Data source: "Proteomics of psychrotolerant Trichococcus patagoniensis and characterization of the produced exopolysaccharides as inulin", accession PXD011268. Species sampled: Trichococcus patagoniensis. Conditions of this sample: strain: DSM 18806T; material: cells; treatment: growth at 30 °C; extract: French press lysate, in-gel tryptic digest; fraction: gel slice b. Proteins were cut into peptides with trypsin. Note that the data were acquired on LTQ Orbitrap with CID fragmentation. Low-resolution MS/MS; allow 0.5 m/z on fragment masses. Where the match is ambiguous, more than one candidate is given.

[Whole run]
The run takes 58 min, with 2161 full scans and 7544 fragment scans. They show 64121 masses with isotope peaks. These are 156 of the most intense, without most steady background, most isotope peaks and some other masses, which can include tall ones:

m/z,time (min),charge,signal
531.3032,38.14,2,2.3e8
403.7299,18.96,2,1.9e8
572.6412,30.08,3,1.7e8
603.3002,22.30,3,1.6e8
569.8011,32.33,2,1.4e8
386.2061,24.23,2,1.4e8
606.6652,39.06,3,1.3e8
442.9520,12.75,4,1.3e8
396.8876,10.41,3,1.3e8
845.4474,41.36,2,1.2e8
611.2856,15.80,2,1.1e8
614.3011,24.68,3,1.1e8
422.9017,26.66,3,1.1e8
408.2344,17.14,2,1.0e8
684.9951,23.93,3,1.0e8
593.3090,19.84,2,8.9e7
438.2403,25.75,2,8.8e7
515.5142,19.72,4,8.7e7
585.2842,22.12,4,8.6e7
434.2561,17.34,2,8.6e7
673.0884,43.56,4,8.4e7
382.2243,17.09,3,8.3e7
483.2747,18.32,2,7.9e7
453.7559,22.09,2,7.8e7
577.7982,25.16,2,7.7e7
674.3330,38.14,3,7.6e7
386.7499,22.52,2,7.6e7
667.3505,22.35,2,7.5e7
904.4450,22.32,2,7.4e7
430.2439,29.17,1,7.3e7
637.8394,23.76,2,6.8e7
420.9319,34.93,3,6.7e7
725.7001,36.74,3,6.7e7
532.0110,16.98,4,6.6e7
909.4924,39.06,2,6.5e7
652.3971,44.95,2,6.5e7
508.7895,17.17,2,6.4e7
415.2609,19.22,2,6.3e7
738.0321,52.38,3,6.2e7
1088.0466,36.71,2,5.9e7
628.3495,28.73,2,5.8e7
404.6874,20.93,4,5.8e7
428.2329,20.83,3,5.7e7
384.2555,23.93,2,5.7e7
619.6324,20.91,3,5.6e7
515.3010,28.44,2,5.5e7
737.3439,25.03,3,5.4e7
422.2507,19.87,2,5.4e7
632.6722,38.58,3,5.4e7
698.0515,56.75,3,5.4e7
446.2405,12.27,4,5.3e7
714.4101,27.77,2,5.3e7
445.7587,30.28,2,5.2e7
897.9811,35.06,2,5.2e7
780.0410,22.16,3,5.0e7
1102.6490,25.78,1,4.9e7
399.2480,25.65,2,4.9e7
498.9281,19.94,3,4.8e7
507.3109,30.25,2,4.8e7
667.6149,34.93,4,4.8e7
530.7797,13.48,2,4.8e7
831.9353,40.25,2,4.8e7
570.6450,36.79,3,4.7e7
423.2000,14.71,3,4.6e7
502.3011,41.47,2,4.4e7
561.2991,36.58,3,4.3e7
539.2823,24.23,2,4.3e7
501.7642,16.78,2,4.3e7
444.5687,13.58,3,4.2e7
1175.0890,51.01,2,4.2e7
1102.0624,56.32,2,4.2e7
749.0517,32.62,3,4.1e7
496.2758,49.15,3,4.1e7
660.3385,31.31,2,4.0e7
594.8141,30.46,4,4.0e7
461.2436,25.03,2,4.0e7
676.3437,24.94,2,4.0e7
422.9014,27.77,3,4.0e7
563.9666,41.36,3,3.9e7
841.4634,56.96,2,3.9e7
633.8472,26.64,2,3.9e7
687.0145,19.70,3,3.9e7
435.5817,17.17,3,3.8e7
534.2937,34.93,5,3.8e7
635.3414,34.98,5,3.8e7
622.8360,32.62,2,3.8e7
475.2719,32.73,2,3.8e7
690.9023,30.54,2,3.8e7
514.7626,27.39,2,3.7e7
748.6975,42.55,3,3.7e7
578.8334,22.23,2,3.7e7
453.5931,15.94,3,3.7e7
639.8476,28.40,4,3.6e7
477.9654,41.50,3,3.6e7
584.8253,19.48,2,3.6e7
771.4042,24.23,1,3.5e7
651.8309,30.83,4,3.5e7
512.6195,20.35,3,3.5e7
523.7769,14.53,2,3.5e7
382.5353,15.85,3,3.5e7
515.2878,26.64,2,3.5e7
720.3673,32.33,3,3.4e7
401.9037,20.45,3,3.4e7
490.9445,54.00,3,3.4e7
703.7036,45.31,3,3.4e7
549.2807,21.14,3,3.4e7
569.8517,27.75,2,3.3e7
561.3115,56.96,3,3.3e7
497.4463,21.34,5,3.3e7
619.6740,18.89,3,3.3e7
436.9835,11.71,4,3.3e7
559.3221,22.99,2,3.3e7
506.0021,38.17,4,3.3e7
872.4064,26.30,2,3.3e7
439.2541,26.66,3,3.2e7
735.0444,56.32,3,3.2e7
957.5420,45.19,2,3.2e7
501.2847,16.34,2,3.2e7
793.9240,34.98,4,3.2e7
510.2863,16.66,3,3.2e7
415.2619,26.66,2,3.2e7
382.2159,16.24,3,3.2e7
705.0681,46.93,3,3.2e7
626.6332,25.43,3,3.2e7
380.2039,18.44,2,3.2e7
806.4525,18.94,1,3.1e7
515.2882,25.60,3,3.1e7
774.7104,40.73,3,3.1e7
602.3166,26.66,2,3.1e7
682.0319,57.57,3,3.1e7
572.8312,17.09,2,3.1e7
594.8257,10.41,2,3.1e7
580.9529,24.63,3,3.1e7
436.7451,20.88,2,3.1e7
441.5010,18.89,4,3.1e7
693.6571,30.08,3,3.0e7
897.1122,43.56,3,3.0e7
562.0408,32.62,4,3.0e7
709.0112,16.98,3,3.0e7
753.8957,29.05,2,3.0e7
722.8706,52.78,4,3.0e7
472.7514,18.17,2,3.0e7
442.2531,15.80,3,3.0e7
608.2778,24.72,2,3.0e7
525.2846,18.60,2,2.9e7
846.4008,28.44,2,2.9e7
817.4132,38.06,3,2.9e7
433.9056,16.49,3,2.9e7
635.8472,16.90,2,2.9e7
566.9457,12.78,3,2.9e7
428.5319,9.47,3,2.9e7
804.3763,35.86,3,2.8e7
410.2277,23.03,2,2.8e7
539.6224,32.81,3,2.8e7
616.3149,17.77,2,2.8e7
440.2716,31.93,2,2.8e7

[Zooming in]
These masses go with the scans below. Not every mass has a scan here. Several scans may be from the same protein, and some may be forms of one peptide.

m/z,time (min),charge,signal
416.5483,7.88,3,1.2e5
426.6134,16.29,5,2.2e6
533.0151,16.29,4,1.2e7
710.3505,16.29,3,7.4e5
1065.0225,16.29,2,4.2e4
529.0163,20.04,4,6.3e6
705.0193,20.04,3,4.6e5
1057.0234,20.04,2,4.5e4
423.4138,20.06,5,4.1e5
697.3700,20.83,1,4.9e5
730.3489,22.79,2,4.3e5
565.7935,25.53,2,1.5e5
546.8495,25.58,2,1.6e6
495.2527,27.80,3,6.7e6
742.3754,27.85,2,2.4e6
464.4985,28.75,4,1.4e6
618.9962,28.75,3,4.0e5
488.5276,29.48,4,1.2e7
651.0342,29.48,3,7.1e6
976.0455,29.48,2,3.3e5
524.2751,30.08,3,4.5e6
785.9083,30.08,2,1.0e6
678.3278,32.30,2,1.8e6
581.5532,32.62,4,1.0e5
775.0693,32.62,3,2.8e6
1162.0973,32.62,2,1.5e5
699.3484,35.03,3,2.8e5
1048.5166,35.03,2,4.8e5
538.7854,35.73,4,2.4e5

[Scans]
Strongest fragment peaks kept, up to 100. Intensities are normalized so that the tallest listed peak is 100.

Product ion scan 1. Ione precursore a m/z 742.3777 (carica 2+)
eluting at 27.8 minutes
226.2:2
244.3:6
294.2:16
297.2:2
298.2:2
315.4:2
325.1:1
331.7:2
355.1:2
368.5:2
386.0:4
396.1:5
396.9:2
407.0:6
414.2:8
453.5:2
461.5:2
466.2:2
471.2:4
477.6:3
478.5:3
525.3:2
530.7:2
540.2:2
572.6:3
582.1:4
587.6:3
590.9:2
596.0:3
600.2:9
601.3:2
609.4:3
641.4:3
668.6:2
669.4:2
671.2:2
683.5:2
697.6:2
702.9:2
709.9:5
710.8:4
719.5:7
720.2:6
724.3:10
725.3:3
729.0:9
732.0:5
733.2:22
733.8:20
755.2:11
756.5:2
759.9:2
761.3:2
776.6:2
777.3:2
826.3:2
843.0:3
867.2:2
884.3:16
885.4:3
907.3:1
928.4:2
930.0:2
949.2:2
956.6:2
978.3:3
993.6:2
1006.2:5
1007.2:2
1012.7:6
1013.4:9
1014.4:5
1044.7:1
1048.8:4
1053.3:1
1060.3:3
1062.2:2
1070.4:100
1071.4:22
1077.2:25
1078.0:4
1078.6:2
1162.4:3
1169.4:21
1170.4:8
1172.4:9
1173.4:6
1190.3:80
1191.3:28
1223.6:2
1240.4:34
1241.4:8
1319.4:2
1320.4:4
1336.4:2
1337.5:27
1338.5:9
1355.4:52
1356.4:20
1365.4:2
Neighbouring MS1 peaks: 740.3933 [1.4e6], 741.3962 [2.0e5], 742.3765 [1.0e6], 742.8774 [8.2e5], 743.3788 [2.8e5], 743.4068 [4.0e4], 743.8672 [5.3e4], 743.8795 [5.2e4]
Peak identities: 1070.4 -> y9 | 1190.3 -> b11 | 1355.4 -> y12 | 1240.4 -> y11 | 1191.3 -> b11 iso1 | 1337.5 -> b12 | 1077.2 -> b10 | 733.2 -> parent-H2O^2+ | 1071.4 -> y9 iso1 | 1169.4 -> y10 | 1356.4 -> y12 iso1 | 294.2 -> y2 | 884.3 -> y7 | 755.2 -> y6 | 729.0 -> b7 | 600.2 -> b6 | 1338.5 -> b12 iso1 | 1013.4 -> y8 | 1172.4 -> b11-H2O | 414.2 -> b4 | 1170.4 -> y10 iso1 | 1241.4 -> y11 iso1 | 407.0 -> y3 | 396.1 -> b4-H2O | 1014.4 -> y8 iso1 | 1006.2 -> b9 | 1320.4 -> b12-NH3 | 582.1 -> b6-H2O | 471.2 -> b5 | 386.0 -> a4 | 641.4 -> y5 | 1060.3 -> b10-NH3 | 885.4 -> y7 iso1 | 978.3 -> a9 | 1162.4 -> a11 | 867.2 -> y7-NH3 | 1007.2 -> b9 iso1 | 1319.4 -> b12-H2O | 601.3 -> b6 iso1
Best hit: KDAVGEENYAIFK
Reliability: very high, 99%
Alternative assignments: none

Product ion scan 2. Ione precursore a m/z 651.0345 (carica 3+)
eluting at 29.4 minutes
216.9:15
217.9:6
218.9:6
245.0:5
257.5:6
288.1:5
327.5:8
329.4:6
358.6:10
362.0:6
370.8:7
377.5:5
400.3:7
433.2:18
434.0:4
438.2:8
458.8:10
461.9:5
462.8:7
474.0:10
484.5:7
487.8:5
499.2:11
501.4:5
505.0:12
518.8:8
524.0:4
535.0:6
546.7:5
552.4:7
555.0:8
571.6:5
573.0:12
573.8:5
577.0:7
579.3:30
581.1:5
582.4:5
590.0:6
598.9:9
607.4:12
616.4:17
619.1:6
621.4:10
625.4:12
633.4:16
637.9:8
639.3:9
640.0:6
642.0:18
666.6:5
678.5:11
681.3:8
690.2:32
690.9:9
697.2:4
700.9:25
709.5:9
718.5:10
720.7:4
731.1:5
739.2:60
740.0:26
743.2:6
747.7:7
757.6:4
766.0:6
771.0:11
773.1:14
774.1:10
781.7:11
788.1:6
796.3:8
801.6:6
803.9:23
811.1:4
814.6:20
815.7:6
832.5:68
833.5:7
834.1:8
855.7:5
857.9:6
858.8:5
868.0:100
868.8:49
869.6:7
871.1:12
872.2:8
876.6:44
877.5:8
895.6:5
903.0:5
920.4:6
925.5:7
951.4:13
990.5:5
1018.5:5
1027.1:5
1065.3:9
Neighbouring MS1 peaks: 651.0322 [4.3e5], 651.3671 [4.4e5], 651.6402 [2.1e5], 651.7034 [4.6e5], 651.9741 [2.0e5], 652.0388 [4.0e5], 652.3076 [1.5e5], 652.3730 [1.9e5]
Peak identities: 868.0 -> y16^2+ | 832.5 -> y15^2+ | 739.2 -> y13^2+ | 690.2 -> y12^2+ | 579.3 -> y16^3+ or y5-H2O | 803.9 -> y14^2+ | 621.4 -> b12^2+ | 474.0 -> b5 | 718.5 -> b14-H2O^2+ | 639.3 -> y11^2+ | 796.3 -> b15^2+ | 518.8 -> y9^2+ | 288.1 -> b3
Best hit: TDAGEVTIKPTQLVHLTK
Reliability: very high, 99%
Alternative assignments: none

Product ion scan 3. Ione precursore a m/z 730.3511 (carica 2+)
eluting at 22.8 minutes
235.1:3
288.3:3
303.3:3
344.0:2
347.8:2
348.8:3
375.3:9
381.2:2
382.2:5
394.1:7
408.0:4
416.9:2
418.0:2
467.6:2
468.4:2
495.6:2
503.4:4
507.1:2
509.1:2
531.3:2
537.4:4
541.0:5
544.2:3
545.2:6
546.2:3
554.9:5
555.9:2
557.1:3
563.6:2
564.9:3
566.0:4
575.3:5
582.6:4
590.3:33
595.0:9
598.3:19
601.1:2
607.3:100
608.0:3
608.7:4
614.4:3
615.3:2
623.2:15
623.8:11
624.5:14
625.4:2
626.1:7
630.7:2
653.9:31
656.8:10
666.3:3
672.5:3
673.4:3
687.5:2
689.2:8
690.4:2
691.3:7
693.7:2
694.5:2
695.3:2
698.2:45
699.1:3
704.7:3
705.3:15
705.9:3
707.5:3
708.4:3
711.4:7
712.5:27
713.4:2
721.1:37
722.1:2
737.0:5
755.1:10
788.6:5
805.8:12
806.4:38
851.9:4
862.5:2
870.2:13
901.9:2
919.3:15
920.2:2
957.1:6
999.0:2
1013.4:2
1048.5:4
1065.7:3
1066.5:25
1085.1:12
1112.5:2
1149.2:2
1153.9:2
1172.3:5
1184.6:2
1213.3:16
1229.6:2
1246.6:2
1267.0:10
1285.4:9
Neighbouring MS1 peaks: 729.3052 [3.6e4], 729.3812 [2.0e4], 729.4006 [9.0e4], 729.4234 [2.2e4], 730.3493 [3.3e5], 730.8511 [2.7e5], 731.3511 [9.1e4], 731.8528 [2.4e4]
Peak identities: 607.3 -> y10^2+ | 806.4 -> y7 | 721.1 -> parent-H2O^2+ | 590.3 -> y5 | 653.9 -> b5 | 1066.5 -> y9 | 598.3 -> y10-H2O^2+ | 1213.3 -> y10 | 919.3 -> y8 | 705.3 -> y6 | 870.2 -> b7 | 1085.1 -> b9 | 656.8 -> y11^2+ | 755.1 -> b6 | 375.3 -> y3 | 1285.4 -> b11 | 394.1 -> b3 | 626.1 -> a5 | 957.1 -> b8 | 1172.3 -> b10 | 541.0 -> b4 | 1048.5 -> y9-H2O | 920.2 -> y8 iso1
Best hit: FVM[+15.9949]M[+15.9949]LTDSQSIR
Reliability: very high, 99%
Alternative assignments: none

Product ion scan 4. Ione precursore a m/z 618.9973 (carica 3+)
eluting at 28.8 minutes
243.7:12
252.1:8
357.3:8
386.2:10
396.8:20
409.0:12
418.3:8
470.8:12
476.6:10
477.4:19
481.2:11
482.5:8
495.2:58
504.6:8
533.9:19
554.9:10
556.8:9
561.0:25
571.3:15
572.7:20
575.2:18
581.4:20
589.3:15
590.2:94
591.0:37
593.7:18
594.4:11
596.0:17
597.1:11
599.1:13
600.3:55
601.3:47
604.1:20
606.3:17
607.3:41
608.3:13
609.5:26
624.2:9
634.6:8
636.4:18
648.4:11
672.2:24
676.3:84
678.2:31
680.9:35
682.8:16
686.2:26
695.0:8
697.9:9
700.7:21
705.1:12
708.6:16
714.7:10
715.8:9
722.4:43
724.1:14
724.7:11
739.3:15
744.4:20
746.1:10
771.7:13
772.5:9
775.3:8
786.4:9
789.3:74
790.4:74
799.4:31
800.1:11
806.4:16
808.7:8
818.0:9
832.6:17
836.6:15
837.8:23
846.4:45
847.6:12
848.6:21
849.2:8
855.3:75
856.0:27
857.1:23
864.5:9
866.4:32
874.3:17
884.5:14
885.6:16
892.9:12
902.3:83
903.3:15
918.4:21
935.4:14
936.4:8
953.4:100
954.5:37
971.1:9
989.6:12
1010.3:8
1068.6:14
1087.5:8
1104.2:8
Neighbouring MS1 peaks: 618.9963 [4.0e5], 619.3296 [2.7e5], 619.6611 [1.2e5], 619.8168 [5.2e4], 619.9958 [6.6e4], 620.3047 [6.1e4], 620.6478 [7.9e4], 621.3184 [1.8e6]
Peak identities: 953.4 -> y8 | 590.2 -> y10^2+ | 676.3 -> b5 | 855.3 -> b14^2+ | 789.3 -> b6 | 495.2 -> y4 | 607.3 -> b10-H2O^2+ or y5-NH3 | 954.5 -> y8 iso1 | 680.9 -> b11^2+ | 866.4 -> y7 | 477.4 -> y8^2+ | 533.9 -> y9^2+ | 624.2 -> y5
Best hit: QRYLDLISNKESFNK
Reliability: very high, 99%
Alternative assignments: none

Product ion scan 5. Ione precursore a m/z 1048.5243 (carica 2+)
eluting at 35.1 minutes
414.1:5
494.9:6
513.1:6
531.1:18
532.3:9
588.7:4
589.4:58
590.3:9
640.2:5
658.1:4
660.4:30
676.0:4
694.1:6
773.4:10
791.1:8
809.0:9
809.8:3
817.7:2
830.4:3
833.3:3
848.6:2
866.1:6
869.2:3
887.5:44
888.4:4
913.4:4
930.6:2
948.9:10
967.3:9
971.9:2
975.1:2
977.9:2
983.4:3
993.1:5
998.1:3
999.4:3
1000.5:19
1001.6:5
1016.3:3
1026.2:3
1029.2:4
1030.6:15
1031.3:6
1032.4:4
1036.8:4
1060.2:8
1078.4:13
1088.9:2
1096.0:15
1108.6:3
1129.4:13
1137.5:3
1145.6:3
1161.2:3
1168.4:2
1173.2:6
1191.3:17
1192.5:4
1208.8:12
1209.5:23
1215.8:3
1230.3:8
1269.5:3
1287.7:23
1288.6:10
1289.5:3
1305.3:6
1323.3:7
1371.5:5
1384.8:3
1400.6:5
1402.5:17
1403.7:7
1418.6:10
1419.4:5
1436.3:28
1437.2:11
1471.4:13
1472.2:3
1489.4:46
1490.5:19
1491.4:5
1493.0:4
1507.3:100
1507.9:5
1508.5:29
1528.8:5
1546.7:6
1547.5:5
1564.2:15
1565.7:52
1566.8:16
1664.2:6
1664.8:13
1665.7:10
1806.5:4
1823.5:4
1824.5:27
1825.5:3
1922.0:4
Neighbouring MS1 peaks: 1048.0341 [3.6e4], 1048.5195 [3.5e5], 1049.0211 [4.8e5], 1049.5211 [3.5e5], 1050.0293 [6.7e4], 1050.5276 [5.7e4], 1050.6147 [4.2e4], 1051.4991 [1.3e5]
Peak identities: 589.4 -> y5 | 1565.7 -> y14 | 887.5 -> y8 | 660.4 -> y6 | 1287.7 -> y12 | 1209.5 -> b12 | 1000.5 -> y9 | 531.1 -> b6 | 1402.5 -> y13 | 1566.8 -> y14 iso1 | 1078.4 -> b11-H2O | 1664.8 -> y15 | 1129.4 -> y10 | 1665.7 -> y15 iso1 | 773.4 -> y7 | 1288.6 -> y12 iso1 | 1418.6 -> b14-H2O | 809.0 -> b8 | 967.3 -> b10 | 590.3 -> y5 iso1 | 1403.7 -> y13 iso1 | 1546.7 -> b16-H2O | 513.1 -> b6-H2O | 694.1 -> b7 | 1419.4 -> b14-H2O iso1 | 414.1 -> b5-H2O | 1001.6 -> y9 iso1 | 1547.5 -> b16-H2O iso1 | 1922.0 -> b19 | 888.4 -> y8 iso1 | 983.4 -> y9-NH3 | 809.8 -> b8 iso1
Best hit: GSSTVVYDGTEINLAGPYPR
Reliability: very high, 99%
Alternative assignments: none

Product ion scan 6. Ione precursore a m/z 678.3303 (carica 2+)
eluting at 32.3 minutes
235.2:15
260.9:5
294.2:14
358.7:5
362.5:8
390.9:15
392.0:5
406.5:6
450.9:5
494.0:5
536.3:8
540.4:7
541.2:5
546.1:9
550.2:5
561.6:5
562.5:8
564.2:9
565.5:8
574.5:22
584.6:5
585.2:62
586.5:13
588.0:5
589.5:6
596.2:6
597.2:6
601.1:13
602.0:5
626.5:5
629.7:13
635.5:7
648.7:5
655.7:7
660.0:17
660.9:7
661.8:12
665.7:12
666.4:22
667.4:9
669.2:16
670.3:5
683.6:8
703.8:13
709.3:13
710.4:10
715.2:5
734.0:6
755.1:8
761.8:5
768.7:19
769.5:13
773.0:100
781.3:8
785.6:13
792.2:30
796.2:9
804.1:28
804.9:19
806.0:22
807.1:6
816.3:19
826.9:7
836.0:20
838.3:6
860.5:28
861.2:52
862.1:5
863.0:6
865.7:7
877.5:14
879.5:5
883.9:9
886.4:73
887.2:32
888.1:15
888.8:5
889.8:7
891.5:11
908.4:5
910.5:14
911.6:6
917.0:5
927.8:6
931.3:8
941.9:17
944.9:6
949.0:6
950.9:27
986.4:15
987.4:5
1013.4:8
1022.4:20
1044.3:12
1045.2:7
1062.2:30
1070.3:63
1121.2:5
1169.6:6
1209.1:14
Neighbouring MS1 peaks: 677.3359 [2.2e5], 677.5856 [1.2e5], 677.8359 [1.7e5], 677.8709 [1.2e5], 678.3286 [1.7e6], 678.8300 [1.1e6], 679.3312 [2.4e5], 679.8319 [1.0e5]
Relative to scan 1, the neutral mass is about 128.09 Da lighter. Recurring here: that scan's y2, y8, y9 and y10. Moved by the same mass: scan 1's b7 to 601.1 (b6 here), b11 to 1062.2 (b10 here).
Peak identities: 1070.3 -> y9 | 585.2 -> y10^2+ | 861.2 -> b8-NH3 | 1062.2 -> b10 | 669.2 -> parent-H2O^2+ | 294.2 -> y2 | 601.1 -> b6 | 931.3 -> b9-H2O | 1013.4 -> y8 | 1169.6 -> y10 | 862.1 -> b8-NH3 iso1 | 602.0 -> b6 iso1 | 715.2 -> b7
Best hit: DAVGEENYAIFK
Reliability: very high, 99%
Alternative assignments: none

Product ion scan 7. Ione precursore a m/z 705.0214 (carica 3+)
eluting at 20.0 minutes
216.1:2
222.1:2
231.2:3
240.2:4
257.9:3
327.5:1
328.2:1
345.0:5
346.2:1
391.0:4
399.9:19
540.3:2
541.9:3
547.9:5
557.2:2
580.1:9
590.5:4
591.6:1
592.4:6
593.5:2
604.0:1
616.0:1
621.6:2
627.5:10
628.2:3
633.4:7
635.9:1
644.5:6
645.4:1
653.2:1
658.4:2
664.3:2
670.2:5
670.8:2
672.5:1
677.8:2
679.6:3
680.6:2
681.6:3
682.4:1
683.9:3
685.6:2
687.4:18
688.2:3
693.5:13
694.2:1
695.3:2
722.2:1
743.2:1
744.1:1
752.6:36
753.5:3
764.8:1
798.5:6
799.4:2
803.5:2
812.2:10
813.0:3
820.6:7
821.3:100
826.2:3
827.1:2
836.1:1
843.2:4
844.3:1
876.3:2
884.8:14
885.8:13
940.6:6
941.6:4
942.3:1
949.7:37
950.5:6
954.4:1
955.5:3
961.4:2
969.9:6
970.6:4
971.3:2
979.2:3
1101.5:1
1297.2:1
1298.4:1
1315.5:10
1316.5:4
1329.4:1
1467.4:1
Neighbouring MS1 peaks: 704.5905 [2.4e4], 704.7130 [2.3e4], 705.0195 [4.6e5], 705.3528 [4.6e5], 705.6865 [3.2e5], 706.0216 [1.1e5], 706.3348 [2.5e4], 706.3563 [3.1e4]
Peak identities: 821.3 -> y13^2+ | 949.7 -> y15^2+ | 752.6 -> y12^2+ | 399.9 -> y6^2+ | 884.8 -> y14^2+ | 812.2 -> y13-H2O^2+ or y13-NH3^2+ | 627.5 -> y15-H2O^3+ | 1315.5 -> b11 | 580.1 -> y9^2+ | 633.4 -> y15^3+ | 644.5 -> y10^2+ | 798.5 -> y6 | 969.9 -> b16^2+ | 345.0 -> b3 | 1316.5 -> b11 iso1 | 955.5 -> b8 | 826.2 -> b7 | 799.4 -> y6 iso1 | 827.1 -> b7 iso1
Best hit: SQEKHSEEMNDQLLIRR
Reliability: very high, 99%
Alternative assignments: none

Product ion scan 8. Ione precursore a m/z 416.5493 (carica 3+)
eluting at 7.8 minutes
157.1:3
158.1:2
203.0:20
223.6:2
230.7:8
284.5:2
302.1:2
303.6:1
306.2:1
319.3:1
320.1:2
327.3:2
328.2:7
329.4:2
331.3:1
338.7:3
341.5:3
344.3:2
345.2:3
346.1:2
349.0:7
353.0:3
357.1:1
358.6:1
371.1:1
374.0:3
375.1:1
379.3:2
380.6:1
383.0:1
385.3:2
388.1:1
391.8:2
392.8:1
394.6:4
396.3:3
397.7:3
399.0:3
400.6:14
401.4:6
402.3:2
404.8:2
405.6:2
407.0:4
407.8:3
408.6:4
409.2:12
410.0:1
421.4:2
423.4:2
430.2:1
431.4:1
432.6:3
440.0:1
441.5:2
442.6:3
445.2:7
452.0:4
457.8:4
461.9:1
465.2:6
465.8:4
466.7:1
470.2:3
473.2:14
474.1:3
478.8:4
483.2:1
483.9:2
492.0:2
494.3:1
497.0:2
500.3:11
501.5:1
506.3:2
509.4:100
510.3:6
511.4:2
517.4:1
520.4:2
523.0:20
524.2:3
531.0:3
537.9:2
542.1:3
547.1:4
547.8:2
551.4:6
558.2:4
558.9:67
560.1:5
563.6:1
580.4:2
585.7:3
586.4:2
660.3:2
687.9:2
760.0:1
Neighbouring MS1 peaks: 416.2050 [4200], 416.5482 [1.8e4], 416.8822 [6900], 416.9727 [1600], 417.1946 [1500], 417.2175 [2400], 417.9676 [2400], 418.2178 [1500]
Peak identities: 509.4 -> y9^2+ | 558.9 -> y10^2+ | 203.0 -> a2 | 409.2 -> b7^2+ | 500.3 -> y9-H2O^2+
Best hit: MVEEAQKTPSK
Reliability: very high, 98%
Alternative assignments: none

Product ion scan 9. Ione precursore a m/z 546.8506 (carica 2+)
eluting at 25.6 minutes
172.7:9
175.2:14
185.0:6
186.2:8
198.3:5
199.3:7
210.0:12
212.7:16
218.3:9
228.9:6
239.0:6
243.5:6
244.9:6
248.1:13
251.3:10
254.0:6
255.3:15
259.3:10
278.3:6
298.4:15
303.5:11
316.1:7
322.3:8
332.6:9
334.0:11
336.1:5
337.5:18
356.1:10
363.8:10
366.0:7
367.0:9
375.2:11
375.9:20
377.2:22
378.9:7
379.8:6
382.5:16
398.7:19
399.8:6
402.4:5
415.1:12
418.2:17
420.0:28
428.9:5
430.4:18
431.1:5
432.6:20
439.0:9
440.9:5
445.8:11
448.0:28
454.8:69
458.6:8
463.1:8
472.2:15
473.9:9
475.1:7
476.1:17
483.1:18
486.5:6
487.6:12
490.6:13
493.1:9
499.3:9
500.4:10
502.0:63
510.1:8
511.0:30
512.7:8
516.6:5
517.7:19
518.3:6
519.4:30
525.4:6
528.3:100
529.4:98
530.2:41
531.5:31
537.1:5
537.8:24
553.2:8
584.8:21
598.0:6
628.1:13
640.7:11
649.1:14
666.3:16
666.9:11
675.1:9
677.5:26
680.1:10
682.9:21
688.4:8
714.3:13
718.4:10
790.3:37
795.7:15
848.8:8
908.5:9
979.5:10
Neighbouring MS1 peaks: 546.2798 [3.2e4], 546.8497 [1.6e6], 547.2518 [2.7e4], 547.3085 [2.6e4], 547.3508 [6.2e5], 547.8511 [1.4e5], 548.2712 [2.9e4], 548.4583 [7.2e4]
Peak identities: 454.8 -> y7^2+ | 790.3 -> b7 | 677.5 -> b6 | 537.8 -> parent-H2O^2+ | 666.3 -> y5 | 298.4 -> b3 | 795.7 -> y6 | 175.2 -> y1 | 334.0 -> y5^2+ | 979.5 -> y8 | 908.5 -> y7 | 553.2 -> y4 | 185.0 -> b2
Best hit: IALELHLKR
Reliability: very high, 99%
Alternative assignments: none

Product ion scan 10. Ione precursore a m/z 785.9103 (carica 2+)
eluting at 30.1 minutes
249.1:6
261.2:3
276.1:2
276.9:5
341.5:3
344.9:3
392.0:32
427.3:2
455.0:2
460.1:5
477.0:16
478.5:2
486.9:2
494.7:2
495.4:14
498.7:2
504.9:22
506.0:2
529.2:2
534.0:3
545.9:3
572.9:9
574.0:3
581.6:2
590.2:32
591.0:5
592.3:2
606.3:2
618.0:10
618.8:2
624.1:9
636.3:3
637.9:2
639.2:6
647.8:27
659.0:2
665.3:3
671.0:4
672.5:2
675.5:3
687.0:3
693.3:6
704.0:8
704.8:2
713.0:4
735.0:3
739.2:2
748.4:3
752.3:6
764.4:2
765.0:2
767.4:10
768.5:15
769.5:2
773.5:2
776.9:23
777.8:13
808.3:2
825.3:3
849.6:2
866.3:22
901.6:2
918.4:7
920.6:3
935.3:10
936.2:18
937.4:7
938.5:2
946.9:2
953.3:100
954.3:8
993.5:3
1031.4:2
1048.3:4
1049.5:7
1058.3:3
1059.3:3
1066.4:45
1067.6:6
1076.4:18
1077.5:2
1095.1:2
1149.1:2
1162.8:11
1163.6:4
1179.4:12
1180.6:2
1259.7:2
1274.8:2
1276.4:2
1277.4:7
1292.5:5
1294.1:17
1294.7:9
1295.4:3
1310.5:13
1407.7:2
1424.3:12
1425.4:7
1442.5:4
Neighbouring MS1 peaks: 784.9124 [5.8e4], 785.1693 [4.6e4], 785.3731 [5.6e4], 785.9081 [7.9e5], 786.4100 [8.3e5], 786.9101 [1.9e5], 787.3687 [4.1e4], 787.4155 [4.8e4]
Compared with scan 4, the neutral mass is about 284.16 Da lighter. Recurring here: scan 4's y4, y5, y7 and y8. Shifted by that mass: that scan's b5 to 392.0 (b3 here), b6 to 504.9 (b4 here).
Peak identities: 953.3 -> y8 | 1066.4 -> y9 | 392.0 -> b3 | 590.2 -> y10^2+ or a5 | 647.8 -> y11^2+ | 776.9 -> parent-H2O^2+ | 866.3 -> y7 | 504.9 -> b4 | 936.2 -> y8-NH3 | 1076.4 -> b9 | 495.4 -> y4 | 1310.5 -> b11 | 1424.3 -> b12 | 1179.4 -> y10 | 618.0 -> b5 | 935.3 -> y8-H2O | 624.1 -> y5 | 1294.7 -> y11 | 954.3 -> y8 iso1 | 1425.4 -> b12 iso1 | 1277.4 -> y11-NH3 | 937.4 -> y8-NH3 iso1 | 752.3 -> y6 | 1067.6 -> y9 iso1 | 249.1 -> a2 | 276.9 -> b2 | 1292.5 -> b11-H2O | 1058.3 -> b9-H2O | 1077.5 -> b9 iso1 | 506.0 -> b4 iso1 | 618.8 -> b5 iso1 | 1180.6 -> y10 iso1
Best hit: YLDLISNKESFNK
Reliability: very high, 99%
Alternative assignments: none

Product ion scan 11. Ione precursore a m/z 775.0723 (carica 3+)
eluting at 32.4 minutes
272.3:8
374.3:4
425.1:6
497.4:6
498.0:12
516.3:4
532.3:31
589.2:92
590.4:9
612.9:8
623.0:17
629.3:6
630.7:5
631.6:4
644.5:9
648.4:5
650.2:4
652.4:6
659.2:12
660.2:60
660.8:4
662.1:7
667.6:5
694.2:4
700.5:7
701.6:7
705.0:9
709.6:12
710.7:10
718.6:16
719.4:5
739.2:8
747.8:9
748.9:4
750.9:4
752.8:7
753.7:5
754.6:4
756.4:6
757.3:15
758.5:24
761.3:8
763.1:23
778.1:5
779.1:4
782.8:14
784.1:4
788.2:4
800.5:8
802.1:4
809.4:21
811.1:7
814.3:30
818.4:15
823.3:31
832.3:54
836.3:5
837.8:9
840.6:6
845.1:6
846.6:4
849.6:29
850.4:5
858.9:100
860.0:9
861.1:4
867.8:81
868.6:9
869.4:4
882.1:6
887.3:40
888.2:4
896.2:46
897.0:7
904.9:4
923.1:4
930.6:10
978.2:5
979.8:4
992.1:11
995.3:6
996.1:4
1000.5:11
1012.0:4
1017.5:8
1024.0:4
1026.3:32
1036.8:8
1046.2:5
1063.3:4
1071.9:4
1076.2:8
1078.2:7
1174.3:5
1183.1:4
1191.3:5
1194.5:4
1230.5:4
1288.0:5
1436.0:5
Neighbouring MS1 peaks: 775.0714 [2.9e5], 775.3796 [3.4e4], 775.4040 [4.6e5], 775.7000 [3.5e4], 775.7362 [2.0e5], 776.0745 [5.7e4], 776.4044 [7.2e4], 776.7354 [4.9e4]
Against scan 5, this peptide measures about 227.16 Da heavier. Shared peaks include scan 5's y5, y6, y8 and y9. Moved by the same mass: that scan's b6 to 758.5 (b8 here), b10 to 1194.5 (b12 here).
Peak identities: 858.9 -> b17-H2O^2+ | 589.2 -> y5 | 867.8 -> b17^2+ | 660.2 -> y6 | 832.3 -> b16^2+ | 896.2 -> b18^2+ | 887.3 -> y8 | 1026.3 -> b20^2+ | 532.3 -> y4 | 823.3 -> b16-H2O^2+ | 758.5 -> b8 | 718.6 -> b14^2+ | 659.2 -> b7 | 1000.5 -> y9 | 644.5 -> y12^2+ | 1017.5 -> b20-H2O^2+ | 1194.5 -> b12 | 1230.5 -> y11 | 888.2 -> y8 iso1
Best hit: VKGSSTVVYDGTEINLAGPYPR
Reliability: very high, 99%
Alternative assignments: none

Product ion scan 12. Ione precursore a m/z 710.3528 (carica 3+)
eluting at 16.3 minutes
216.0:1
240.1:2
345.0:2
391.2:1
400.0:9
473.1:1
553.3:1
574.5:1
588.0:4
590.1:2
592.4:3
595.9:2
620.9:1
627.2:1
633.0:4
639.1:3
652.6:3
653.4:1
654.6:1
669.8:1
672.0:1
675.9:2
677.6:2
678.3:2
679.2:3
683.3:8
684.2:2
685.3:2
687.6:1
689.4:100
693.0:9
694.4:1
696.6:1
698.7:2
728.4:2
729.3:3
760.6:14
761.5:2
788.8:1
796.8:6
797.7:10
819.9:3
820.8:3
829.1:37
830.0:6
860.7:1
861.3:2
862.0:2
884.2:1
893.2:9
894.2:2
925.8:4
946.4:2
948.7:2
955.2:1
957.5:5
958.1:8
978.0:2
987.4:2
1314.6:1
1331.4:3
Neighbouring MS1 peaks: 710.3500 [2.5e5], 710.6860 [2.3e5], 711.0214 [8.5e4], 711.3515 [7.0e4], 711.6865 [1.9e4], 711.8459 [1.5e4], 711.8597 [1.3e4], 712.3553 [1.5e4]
Compared with scan 7, the neutral mass is about 15.99 Da heavier. Shared peaks include that scan's b3 and y6^2+. Shifted by that mass, divided by the ion's charge: that scan's b11 to 1331.4, b16^2+ to 978.0, y9^2+ to 588.0, y12^2+ to 760.6, y13^2+ to 829.1.
Peak identities: 829.1 -> y13^2+ | 760.6 -> y12^2+ | 893.2 -> y14^2+ | 400.0 -> y6^2+ | 957.5 -> y15^2+ | 588.0 -> y9^2+ | 1331.4 -> b11 | 592.4 -> b5-H2O | 819.9 -> y13-H2O^2+ | 679.2 -> b6-H2O | 978.0 -> b16^2+ | 345.0 -> b3 | 595.9 -> y14^3+
Best hit: SQEKHSEEM[+15.9949]NDQLLIRR
Reliability: very high, 99%
Alternative assignments: none

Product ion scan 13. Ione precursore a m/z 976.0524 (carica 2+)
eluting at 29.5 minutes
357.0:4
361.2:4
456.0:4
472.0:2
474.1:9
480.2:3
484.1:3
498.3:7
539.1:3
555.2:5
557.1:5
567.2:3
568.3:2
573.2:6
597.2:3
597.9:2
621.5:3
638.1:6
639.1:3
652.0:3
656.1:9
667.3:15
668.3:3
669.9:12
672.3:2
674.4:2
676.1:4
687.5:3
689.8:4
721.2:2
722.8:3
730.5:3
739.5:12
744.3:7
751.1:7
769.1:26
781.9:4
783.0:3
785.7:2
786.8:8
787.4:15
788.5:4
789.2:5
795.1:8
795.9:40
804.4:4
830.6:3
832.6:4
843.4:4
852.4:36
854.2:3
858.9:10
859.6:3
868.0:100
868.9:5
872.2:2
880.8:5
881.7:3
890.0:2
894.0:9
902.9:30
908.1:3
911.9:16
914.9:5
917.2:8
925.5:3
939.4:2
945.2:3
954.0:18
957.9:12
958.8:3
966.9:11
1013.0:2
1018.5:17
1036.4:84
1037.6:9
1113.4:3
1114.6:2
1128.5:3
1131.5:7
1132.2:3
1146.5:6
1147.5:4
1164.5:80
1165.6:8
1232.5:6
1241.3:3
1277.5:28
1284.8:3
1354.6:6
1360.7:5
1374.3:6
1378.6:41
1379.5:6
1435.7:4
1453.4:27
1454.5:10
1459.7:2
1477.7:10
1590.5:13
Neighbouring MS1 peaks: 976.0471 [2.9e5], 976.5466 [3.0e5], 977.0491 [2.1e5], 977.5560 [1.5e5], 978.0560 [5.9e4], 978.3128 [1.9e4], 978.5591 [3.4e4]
The same neutral mass as scan 2, in a different charge state and at about the same time. Recurring here: scan 2's b5, b15^2+, y13^2+ and y16^2+.
Peak identities: 868.0 -> y16^2+ | 1036.4 -> y9 | 1164.5 -> y10 | 1378.6 -> y12 | 795.9 -> b15^2+ | 852.4 -> b16^2+ | 902.9 -> b17^2+ | 1277.5 -> y11 | 1453.4 -> b14 | 769.1 -> b8-H2O | 1018.5 -> y9-H2O | 787.4 -> b8 | 1590.5 -> b15 | 739.5 -> y13^2+ | 966.9 -> parent-H2O^2+ | 1454.5 -> b14 iso1 | 1477.7 -> y13 | 858.9 -> y16-H2O^2+ | 474.1 -> b5 | 656.1 -> b7-H2O | 1165.6 -> y10 iso1 | 1146.5 -> y10-H2O | 1379.5 -> y12 iso1 | 573.2 -> b6 | 1354.6 -> b13 | 1360.7 -> y12-H2O | 555.2 -> b6-H2O | 361.2 -> y3 | 1435.7 -> b14-H2O | 456.0 -> b5-H2O | 788.5 -> b8 iso1 | 1241.3 -> b12 | 597.2 -> y5 | 1113.4 -> b11 | 1459.7 -> y13-H2O | 939.4 -> y8
Best hit: TDAGEVTIKPTQLVHLTK
Reliability: very high, 99%
Alternative assignments: none

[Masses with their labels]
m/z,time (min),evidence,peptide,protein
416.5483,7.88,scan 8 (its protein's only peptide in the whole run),MVEEAQKTPSK,Cd2+/Zn2+-exporting ATPase (A0A2T5IN32) (rests on one peptide)
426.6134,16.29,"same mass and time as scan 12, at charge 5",SQEKHSEEM[+15.9949]NDQLLIRR,lysS
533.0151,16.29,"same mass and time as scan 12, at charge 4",SQEKHSEEM[+15.9949]NDQLLIRR,lysS
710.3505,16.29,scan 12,SQEKHSEEM[+15.9949]NDQLLIRR,lysS
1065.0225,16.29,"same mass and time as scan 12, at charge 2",SQEKHSEEM[+15.9949]NDQLLIRR,lysS
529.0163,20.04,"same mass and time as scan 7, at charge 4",SQEKHSEEMNDQLLIRR,lysS
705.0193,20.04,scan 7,SQEKHSEEMNDQLLIRR,lysS
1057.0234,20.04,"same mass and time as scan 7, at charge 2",SQEKHSEEMNDQLLIRR,lysS
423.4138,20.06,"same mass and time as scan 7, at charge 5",SQEKHSEEMNDQLLIRR,lysS
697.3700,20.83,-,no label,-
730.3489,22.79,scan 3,FVM[+15.9949]M[+15.9949]LTDSQSIR,lysS
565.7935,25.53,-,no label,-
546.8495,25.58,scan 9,IALELHLKR,lysS
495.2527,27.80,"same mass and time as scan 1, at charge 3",KDAVGEENYAIFK,lysS
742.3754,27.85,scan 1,KDAVGEENYAIFK,lysS
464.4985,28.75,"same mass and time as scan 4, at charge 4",QRYLDLISNKESFNK,lysS
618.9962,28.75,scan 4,QRYLDLISNKESFNK,lysS
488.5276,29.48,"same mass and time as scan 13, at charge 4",TDAGEVTIKPTQLVHLTK,lysS
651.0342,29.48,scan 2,TDAGEVTIKPTQLVHLTK,lysS
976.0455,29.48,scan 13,TDAGEVTIKPTQLVHLTK,lysS
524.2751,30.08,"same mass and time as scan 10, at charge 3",YLDLISNKESFNK,lysS
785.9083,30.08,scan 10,YLDLISNKESFNK,lysS
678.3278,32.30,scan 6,DAVGEENYAIFK,lysS
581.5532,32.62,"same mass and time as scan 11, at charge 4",VKGSSTVVYDGTEINLAGPYPR,lysS
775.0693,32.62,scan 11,VKGSSTVVYDGTEINLAGPYPR,lysS
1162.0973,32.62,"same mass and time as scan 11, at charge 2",VKGSSTVVYDGTEINLAGPYPR,lysS
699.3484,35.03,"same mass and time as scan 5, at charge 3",GSSTVVYDGTEINLAGPYPR,lysS
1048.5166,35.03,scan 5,GSSTVVYDGTEINLAGPYPR,lysS
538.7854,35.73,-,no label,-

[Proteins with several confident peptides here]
- Scans 1, 2, 3, 4, 5, 6, 7, 9, 10, 11, 12 and 13: 10 peptides of Lysine--tRNA ligase (lysS, A0A2T5IPC8). These scans cover residues 2-18, 98-110, 127-144, 165-179, 234-242, 301-322 and 477-488 of its 501 residues.